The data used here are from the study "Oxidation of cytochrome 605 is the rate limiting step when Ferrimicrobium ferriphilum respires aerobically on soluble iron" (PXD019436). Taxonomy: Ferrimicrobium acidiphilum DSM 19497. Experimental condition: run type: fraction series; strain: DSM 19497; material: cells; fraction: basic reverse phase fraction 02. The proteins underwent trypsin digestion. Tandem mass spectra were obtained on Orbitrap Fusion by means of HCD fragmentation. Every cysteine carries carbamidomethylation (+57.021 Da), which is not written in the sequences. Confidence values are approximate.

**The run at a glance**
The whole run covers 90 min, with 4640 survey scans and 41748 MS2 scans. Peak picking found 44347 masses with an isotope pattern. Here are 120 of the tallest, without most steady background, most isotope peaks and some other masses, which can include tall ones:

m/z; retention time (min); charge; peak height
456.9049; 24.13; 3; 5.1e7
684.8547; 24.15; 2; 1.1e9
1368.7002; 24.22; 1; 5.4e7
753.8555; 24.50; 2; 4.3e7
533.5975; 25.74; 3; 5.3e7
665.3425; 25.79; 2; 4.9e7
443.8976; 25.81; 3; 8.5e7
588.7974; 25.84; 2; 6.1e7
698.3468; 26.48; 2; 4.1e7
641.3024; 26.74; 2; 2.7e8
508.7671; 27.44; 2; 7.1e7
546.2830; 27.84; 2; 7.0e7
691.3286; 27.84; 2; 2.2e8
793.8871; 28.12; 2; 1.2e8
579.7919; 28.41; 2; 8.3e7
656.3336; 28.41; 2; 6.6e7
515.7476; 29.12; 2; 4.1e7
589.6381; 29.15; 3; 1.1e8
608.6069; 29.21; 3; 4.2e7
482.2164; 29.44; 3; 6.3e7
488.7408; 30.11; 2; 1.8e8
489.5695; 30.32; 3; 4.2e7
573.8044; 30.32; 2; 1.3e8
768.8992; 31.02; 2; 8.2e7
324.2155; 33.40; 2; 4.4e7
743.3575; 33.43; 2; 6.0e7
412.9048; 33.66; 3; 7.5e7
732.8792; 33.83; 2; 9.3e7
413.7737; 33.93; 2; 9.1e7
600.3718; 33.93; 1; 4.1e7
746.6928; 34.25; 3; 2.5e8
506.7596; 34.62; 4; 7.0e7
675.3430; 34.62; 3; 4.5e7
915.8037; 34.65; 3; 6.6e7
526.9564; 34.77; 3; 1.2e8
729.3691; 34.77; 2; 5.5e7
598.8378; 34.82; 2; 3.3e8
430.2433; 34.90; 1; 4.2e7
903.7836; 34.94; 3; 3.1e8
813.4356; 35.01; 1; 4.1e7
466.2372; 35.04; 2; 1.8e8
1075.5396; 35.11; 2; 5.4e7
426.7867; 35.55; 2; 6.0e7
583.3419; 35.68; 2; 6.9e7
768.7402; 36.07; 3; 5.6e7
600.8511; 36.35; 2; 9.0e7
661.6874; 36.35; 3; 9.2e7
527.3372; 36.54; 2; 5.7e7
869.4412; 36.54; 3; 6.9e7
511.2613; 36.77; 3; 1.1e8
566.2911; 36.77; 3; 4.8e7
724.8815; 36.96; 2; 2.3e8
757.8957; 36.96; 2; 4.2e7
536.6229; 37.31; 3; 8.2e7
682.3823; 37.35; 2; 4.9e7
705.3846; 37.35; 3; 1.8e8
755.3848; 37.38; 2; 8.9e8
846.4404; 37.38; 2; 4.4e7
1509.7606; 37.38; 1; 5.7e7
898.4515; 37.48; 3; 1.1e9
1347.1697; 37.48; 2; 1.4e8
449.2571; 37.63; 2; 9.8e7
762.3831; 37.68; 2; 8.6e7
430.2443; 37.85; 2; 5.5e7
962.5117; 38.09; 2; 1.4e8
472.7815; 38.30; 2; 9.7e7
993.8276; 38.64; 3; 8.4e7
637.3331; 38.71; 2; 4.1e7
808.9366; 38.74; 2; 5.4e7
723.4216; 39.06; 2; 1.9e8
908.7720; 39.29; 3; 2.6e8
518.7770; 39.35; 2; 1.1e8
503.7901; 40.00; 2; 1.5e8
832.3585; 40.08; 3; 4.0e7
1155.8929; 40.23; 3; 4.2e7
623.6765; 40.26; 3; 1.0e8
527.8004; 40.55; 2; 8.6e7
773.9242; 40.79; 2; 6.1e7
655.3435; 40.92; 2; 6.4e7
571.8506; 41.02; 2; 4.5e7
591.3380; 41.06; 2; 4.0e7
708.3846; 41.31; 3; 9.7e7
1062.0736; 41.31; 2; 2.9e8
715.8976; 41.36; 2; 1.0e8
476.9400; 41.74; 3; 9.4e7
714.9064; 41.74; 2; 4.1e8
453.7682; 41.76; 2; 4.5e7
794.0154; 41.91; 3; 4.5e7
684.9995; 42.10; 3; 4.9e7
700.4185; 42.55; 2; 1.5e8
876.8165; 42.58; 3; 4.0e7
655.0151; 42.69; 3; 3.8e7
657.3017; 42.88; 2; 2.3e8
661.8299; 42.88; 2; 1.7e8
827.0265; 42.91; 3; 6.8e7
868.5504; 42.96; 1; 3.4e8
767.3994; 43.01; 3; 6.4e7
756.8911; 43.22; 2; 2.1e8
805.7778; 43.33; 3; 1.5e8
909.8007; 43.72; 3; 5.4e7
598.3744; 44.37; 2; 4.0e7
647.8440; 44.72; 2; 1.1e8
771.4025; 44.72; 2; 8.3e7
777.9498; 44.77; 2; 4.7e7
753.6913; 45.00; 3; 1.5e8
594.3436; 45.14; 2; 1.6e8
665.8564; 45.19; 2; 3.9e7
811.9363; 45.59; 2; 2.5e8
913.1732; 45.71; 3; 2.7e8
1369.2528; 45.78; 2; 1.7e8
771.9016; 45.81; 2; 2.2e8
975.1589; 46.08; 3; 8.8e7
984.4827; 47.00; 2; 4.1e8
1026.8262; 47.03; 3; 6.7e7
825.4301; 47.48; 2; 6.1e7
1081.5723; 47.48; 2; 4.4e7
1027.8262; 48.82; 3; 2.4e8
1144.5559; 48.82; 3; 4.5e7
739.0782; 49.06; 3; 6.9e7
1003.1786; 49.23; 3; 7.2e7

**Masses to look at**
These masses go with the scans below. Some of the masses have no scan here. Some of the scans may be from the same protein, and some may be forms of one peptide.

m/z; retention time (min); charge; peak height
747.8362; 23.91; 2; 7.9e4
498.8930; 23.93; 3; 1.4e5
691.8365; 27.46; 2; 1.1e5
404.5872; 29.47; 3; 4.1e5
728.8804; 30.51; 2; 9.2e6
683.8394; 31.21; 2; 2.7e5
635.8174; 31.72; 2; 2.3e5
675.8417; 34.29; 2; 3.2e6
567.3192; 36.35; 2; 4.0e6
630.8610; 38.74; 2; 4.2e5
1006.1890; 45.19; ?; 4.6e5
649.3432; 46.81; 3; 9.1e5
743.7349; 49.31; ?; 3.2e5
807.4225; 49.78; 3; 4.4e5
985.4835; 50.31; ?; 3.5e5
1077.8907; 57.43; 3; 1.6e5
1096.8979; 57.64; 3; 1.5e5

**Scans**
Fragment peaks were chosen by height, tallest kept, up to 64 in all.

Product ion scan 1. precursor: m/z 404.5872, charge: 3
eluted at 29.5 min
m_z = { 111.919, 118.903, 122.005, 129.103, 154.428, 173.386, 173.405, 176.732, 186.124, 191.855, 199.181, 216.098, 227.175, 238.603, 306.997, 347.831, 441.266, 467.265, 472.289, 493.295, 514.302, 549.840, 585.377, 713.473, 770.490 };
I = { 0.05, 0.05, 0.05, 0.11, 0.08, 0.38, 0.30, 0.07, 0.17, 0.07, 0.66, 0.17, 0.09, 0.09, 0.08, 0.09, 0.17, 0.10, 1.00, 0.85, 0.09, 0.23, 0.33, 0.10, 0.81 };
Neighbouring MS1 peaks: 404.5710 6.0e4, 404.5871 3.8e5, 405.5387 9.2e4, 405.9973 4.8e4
Fragment annotation: y4+ 472.289, y5+ +L 585.377, y6+ +K 713.473, y7+ +G 770.490, y9++ +SQ 493.295, y10++ +I 549.840, b2+ +LI 227.175, y8-NH3++ 441.266, a2+ 199.181, internal GK 186.124, internal SQ 216.098
Top candidate: LISQGKLPLSR
How sure: very strong
Source protein: Molybdate ABC transporter periplasmic substrate-binding protein (FEAC_29540, A0A0D8FQA8)

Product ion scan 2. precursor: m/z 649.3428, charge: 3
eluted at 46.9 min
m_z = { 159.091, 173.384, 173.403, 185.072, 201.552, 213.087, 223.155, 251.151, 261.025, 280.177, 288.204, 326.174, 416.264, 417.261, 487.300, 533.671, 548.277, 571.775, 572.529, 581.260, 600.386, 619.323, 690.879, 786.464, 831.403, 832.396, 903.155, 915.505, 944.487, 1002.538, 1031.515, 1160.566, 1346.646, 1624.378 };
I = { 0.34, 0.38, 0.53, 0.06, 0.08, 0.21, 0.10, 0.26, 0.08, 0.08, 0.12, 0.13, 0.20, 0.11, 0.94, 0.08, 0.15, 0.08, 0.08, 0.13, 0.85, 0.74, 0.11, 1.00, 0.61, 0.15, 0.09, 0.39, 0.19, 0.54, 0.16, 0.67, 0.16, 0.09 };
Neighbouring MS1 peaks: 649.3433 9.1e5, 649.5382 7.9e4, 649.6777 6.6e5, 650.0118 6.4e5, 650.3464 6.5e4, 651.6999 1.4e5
Fragment annotation: y2+ +LR 288.204, y3+ +Q 416.264, y4+ +A 487.300, y5+ +I 600.386, y6+ +W 786.464, y7+ +E 915.505, y8+ +S 1002.538, b2+ +HL 251.151, b5+ +PAE 548.277, b6+ +A 619.323, b8+ +PD 831.403, b9+ +L 944.487, b10+ +S 1031.515, b11+ +E 1160.566, b12+ +W 1346.646, y12-H2O++ 690.879, b11-H2O++ 571.775, a2+ 223.155, internal PD 213.087, internal PDL 326.174, internal PAEAPD 581.260, Imm-W 159.091
Top candidate: HLPAEAPDLSEWIAQLR
How sure: very strong
Source protein: Acetolactate synthase (ilvB1, A0A0D8FW45)

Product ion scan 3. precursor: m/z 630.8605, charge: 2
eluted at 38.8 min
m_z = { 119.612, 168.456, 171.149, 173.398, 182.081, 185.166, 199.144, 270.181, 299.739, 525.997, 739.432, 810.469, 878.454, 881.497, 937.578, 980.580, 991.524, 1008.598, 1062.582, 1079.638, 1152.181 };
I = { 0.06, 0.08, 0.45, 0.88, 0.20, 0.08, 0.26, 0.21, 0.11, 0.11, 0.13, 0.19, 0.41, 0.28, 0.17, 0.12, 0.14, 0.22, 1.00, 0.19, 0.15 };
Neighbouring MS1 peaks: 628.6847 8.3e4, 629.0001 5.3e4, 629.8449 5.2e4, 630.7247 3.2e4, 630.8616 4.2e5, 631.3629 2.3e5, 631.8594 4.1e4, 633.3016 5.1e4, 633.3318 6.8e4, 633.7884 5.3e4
Fragment annotation: y1+ +Y 182.081, y8+ 878.454, y9+ +I 991.524, y10+ +A 1062.582, b2+ +VV 199.144, b3+ +A 270.181, b9+ 937.578, b10+ +A 1008.598, b11+ +A 1079.638, a2+ 171.149
Top candidate: VVAIGRPLMAAY
How sure: very strong
Source protein: (S)-mandelate dehydrogenase (mdlB1, A0A0D8FUZ0)

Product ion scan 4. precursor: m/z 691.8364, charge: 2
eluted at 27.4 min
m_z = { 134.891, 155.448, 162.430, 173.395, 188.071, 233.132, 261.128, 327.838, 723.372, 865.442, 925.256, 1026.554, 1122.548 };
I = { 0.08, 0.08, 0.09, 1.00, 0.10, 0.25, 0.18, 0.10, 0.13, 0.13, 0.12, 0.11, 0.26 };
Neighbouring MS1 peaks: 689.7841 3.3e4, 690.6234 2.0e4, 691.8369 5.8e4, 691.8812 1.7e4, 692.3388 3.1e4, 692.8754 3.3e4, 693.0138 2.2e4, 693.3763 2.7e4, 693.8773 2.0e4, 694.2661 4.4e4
Fragment annotation: y7+ 723.372, y9+ +AA 865.442, y11+ +EQ 1122.548, b2+ +M(ox)I 261.128, a2+ 233.132
Top candidate: M(ox)IEQAAAM(ox)IASSK
How sure: strong
Source protein: Acetolactate synthase (ilvB1, A0A0D8FW45)

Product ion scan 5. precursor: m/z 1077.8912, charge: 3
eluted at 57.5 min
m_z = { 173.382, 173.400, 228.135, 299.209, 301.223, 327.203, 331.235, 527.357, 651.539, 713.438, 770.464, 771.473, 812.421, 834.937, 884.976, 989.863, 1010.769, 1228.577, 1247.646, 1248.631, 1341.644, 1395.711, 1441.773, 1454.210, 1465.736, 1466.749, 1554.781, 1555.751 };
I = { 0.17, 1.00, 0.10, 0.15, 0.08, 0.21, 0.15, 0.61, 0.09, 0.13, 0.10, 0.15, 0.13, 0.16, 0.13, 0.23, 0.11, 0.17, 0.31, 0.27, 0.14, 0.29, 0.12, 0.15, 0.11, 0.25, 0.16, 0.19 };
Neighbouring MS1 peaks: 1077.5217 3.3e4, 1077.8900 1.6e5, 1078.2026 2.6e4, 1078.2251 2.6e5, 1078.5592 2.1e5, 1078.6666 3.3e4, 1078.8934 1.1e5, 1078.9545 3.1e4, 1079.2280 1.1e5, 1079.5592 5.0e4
Fragment annotation: y3+ +AIK 331.235, y5+ +PV 527.357, y6+ +W 713.438, y7+ +G 770.464, y11+ 1247.646, y13+ +AF 1465.736, b3+ +VAG 228.135, b4+ +V 327.203, b9+ 812.421, b16+ 1554.781, y26-H2O++ 1395.711, a4+ 299.209
Top candidate: VAGVPGTTEVLQSADEIVAFGEQYGWPVAIK
How sure: strong
Source protein: biotin carboxylase (accA1, A0A0D8FYI1)

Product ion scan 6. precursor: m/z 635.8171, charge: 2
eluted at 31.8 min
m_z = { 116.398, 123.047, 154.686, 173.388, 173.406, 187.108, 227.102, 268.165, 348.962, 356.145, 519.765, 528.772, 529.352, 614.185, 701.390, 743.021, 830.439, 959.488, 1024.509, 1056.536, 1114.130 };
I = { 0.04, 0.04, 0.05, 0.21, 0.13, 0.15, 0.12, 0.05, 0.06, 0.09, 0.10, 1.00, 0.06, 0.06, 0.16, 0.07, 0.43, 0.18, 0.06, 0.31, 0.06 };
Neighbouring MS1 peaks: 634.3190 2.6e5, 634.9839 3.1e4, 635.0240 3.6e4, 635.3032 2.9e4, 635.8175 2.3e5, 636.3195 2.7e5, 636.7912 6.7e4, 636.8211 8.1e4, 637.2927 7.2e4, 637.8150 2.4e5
Fragment annotation: y4+ 529.352, y6+ +GD 701.390, y7+ +E 830.439, y8+ +E 959.488, y9+ +P 1056.536, y9++ 528.772, y9-H2O++ 519.765, a2+ 187.108, internal PE 227.102, internal PEE 356.145
Top candidate: DVPEEGDLLQR
How sure: very strong
Source protein: Helicase IV (helD, A0A0D8FYP0)

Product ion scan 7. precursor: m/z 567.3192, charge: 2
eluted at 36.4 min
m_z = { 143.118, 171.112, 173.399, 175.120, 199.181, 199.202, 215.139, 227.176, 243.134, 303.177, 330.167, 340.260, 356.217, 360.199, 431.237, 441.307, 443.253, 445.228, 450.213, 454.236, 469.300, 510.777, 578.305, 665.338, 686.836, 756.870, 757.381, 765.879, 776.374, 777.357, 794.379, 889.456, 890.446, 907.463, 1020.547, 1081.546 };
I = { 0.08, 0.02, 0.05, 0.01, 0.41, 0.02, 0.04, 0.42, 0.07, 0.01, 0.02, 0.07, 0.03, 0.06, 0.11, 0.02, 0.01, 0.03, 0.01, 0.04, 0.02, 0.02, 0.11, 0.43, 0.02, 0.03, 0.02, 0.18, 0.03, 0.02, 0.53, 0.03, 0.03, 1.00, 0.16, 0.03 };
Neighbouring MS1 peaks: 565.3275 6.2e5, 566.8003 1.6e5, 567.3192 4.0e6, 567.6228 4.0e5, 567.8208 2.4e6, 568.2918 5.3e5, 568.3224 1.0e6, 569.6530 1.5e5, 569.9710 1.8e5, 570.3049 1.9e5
Fragment annotation: y1+ +R 175.120, y2+ +Q 303.177, y3+ +G 360.199, y4+ +A 431.237, y5+ +F 578.305, y6+ +S 665.338, y7+ +E 794.379, y8+ +L 907.463, y8++ 454.236, y9+ +L 1020.547, y9++ 510.777, b2+ +IL 227.176, b3+ +L 340.260, b4+ +E 469.300, y7-H2O+ 776.374, y7-NH3+ 777.357, y8-H2O+ 889.456, y8-H2O++ 445.228, a2+ 199.181, a4+ 441.307, internal LE-CO 215.139, internal LE 243.134, internal LES 330.167, internal LLE 356.217, internal LLES 443.253
Top candidate: ILLESFAGQR
How sure: very strong
Source protein: (S)-mandelate dehydrogenase (mdlB1, A0A0D8FUZ0)

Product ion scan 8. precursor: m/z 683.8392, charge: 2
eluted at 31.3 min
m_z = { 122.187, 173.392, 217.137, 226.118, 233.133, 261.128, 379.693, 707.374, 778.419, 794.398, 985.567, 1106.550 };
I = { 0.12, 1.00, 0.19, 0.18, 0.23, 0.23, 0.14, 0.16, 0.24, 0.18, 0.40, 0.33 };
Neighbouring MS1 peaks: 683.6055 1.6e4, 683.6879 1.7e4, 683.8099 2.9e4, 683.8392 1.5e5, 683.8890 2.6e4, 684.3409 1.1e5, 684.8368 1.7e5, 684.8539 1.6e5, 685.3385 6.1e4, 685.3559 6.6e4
Relative to scan 4, this peptide measures about 15.99 Da lighter. The peaks in common include scan 4's b2+. Shifted by that mass: that scan's y7+ to 707.374, y11+ to 1106.550.
Fragment annotation: y7+ 707.374, y8+ +A 778.419, y11+ +EQA 1106.550, b2+ +M(ox)I 261.128, a2+ 233.133
Top candidate: M(ox)IEQAAAMIASSK
How sure: strong
Source protein: Acetolactate synthase (ilvB1, A0A0D8FW45)

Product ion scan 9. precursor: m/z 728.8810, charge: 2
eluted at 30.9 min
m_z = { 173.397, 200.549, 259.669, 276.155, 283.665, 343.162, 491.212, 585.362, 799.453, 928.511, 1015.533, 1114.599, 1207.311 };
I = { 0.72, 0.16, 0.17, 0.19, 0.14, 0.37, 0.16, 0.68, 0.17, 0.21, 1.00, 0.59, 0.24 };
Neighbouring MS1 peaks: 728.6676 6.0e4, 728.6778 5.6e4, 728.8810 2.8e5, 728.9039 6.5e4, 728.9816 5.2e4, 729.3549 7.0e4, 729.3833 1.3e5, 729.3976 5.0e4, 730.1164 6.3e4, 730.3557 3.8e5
Fragment annotation: y2+ +EK 276.155, y5+ +PVI 585.362, y7+ +VD 799.453, y8+ +E 928.511, y9+ +S 1015.533, y10+ +V 1114.599, b3+ +VDQ 343.162
Top candidate: VDQVSEVDPVIEK
How sure: very strong
Source protein: Acetolactate synthase (ilvB1, A0A0D8FW45)

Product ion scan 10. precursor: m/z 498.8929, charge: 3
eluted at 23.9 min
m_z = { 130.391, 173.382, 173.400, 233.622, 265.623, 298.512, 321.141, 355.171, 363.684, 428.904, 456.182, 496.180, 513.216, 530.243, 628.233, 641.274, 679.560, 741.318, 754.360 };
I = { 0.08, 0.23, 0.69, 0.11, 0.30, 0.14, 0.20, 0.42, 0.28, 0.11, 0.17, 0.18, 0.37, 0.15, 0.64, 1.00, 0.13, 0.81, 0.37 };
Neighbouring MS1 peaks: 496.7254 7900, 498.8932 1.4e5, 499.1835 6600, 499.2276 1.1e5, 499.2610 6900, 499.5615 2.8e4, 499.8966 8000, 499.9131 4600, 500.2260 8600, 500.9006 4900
Fragment annotation: y4+ 456.182, y6+ +GD 628.233, y7+ +I 741.318, b4+ 513.216, b5+ +Q 641.274, b5++ 321.141, b6+ +I 754.360
Top candidate: HVEM(ox)QIIGDAHDN
How sure: strong
Source protein: biotin carboxylase (accA1, A0A0D8FYI1)

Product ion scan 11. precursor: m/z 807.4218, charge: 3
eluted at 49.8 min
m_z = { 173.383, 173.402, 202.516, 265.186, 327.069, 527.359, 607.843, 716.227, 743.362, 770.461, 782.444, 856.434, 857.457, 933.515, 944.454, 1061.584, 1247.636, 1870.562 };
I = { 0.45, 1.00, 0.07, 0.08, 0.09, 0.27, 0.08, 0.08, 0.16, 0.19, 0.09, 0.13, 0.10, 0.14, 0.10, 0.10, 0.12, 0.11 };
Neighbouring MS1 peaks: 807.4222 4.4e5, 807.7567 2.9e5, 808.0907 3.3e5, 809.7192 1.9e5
Compared with scan 5, the neutral mass is about 811.41 Da lighter. Recurring here: scan 5's y5+ and y7+. Moved by the same mass: that scan's b16+ to 743.362 (b7+ here).
Fragment annotation: y5+ 527.359, y7+ +GW 770.461, y9+ +QY 1061.584, b7+ 743.362
Top candidate: VLQSADEIVAFGEQYGWPVAIK
How sure: strong
Source protein: biotin carboxylase (accA1, A0A0D8FYI1)

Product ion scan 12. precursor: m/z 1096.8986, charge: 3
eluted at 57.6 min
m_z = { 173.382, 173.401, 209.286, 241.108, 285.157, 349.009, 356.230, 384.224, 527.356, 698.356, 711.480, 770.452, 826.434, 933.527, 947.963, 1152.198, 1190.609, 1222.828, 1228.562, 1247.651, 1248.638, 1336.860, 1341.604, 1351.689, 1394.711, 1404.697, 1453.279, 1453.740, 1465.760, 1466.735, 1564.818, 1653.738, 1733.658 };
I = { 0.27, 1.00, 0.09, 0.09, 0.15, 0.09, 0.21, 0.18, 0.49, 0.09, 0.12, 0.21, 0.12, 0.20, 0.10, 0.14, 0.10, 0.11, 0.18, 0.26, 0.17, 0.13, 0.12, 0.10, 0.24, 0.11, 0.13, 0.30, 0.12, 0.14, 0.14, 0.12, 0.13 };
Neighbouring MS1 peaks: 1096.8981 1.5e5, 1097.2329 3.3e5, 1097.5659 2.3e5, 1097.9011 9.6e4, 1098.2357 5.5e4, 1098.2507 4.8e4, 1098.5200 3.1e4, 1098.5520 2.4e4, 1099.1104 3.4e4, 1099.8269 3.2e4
Compared with scan 5, the neutral mass is about 57.02 Da heavier. Shared peaks include scan 5's y5+, y7+, y11+ and y13+. Moved by the same mass: that scan's b3+ to 285.157 (b4+ here), b4+ to 384.224 (b5+ here).
Fragment annotation: y5+ 527.356, y7+ +GW 770.452, y8+ +Y 933.527, y10+ +EQ 1190.609, y11+ +G 1247.651, y12+ +F 1394.711, y13+ +A 1465.760, y14+ +V 1564.818, y26++ 1404.697, b4+ 285.157, b5+ +V 384.224, a5+ 356.230
Top candidate: GVAGVPGTTEVLQSADEIVAFGEQYGWPVAIK
How sure: strong
Source protein: biotin carboxylase (accA1, A0A0D8FYI1)

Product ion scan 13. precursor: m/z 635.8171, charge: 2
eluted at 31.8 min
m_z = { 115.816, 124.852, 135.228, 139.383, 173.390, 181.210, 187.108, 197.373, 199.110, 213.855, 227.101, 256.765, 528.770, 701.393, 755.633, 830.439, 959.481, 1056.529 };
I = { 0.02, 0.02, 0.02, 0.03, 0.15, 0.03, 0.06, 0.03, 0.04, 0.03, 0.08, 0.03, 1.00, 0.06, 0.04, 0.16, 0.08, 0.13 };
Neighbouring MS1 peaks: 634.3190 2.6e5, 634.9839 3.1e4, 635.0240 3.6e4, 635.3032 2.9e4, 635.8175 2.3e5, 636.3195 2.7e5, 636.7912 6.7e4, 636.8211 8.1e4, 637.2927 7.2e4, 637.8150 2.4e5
Same precursor as scan 6 and at about the same time. Shared peaks include that scan's y6+, y7+, y8+, y9+ and y9++.
Fragment annotation: y6+ 701.393, y7+ +E 830.439, y8+ +E 959.481, y9+ +P 1056.529, y9++ 528.770, a2+ 187.108, internal PE 227.101
Top candidate: DVPEEGDLLQR
How sure: strong
Source protein: Helicase IV (helD, A0A0D8FYP0)

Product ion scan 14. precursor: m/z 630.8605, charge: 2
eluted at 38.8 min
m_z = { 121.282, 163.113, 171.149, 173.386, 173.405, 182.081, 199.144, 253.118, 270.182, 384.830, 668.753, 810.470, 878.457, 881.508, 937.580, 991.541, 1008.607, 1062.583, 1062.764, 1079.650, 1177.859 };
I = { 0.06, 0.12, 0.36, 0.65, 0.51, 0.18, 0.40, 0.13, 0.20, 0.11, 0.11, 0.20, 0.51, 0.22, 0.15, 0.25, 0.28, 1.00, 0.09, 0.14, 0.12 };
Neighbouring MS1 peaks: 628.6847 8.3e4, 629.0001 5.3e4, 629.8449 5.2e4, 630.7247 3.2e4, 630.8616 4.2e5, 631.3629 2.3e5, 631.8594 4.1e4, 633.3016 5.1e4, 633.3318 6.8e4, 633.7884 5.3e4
The same precursor as scan 3 and at about the same time. The peaks in common include that scan's b3+, b9+, b10+, b11+, y1+, y8+, y9+ and y10+.
Fragment annotation: y1+ +Y 182.081, y2+ +A 253.118, y8+ 878.457, y9+ +I 991.541, y10+ +A 1062.583, b2+ +VV 199.144, b3+ +A 270.182, b9+ 937.580, b10+ +A 1008.607, b11+ +A 1079.650, a2+ 171.149
Top candidate: VVAIGRPLMAAY
How sure: very strong
Source protein: (S)-mandelate dehydrogenase (mdlB1, A0A0D8FUZ0)

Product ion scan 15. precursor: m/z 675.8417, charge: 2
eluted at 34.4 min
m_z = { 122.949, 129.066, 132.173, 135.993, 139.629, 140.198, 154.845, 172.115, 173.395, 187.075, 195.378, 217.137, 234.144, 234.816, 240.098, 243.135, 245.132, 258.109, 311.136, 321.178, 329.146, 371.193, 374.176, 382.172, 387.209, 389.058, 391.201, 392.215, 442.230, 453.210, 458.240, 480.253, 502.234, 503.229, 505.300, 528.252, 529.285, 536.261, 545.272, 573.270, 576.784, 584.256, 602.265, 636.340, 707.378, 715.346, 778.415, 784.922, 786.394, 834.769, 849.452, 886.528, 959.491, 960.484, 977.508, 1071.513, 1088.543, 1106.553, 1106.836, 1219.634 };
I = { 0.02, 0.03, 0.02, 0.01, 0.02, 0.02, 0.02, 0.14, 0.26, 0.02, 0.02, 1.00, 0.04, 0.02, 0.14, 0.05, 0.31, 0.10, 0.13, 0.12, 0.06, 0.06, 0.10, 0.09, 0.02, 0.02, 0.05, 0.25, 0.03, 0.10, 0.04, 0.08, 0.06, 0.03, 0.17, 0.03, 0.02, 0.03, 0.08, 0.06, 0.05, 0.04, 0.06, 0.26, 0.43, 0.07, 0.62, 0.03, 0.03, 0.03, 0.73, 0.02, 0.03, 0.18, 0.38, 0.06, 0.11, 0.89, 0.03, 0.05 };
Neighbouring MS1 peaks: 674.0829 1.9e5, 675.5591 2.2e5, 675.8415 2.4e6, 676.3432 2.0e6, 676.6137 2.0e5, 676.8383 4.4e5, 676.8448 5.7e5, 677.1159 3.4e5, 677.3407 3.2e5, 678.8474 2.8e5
Compared with scan 8, this peptide measures about 16.00 Da lighter. Recurring here: that scan's y7+, y8+ and y11+. Moved by the same mass: scan 8's b2+ to 245.132.
Fragment annotation: y2+ +SK 234.144, y3+ +S 321.178, y4+ +A 392.215, y5+ +I 505.300, y6+ +M 636.340, y7+ +A 707.378, y8+ +A 778.415, y9+ +A 849.452, y10+ +Q 977.508, y11+ +E 1106.553, y12+ +I 1219.634, b2+ +MI 245.132, b3+ +E 374.176, b4+ +Q 502.234, b5+ +A 573.270, b7+ +AA 715.346, y10-H2O+ 959.491, y10-NH3+ 960.484, y10-H2O++ 480.253, y11-H2O+ 1088.543, y11-NH3++ 545.272, a2+ 217.137, internal EQ-H2O 240.098, internal IE 243.135, internal EQ 258.109, internal EQA-H2O 311.136, internal EQA 329.146, internal IEQ 371.193, internal AAMI 387.209, internal IEQA 442.230
Top candidate: MIEQAAAMIASSK
How sure: very strong
Source protein: Acetolactate synthase (ilvB1, A0A0D8FW45)

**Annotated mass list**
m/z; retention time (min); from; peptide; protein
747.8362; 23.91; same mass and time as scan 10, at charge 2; HVEM(ox)QIIGDAHDN; accA1
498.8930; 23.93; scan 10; HVEM(ox)QIIGDAHDN; accA1
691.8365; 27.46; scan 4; M(ox)IEQAAAM(ox)IASSK; ilvB1
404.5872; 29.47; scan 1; LISQGKLPLSR; Molybdate ABC transporter periplasmic substrate-binding protein (A0A0D8FQA8)
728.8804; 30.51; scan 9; VDQVSEVDPVIEK; ilvB1
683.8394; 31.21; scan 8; M(ox)IEQAAAMIASSK; ilvB1
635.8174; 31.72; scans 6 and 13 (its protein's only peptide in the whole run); DVPEEGDLLQR; helD (rests on one peptide)
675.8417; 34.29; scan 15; MIEQAAAMIASSK; ilvB1
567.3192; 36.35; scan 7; ILLESFAGQR; mdlB1
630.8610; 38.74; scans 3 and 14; VVAIGRPLMAAY; mdlB1
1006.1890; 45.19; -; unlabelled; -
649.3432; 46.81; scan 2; HLPAEAPDLSEWIAQLR; ilvB1
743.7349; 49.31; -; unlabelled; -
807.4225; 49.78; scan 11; VLQSADEIVAFGEQYGWPVAIK; accA1
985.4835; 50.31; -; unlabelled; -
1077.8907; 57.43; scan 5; VAGVPGTTEVLQSADEIVAFGEQYGWPVAIK; accA1
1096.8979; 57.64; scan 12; GVAGVPGTTEVLQSADEIVAFGEQYGWPVAIK; accA1

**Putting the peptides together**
- Scans 2, 4, 8, 9 and 15: 3 peptides of Acetolactate synthase (ilvB1, A0A0D8FW45). These scans cover residues 191-203, 330-346 and 512-524 of its 568 residues.
- Scans 3, 7 and 14: 2 peptides of (S)-mandelate dehydrogenase (mdlB1, A0A0D8FUZ0). These scans cover residues 141-150 and 332-343 of its 394 residues.
- Scans 5, 10, 11 and 12: 4 peptides of biotin carboxylase (accA1, A0A0D8FYI1). These scans cover residues 127-158 and 208-220 of its 589 residues.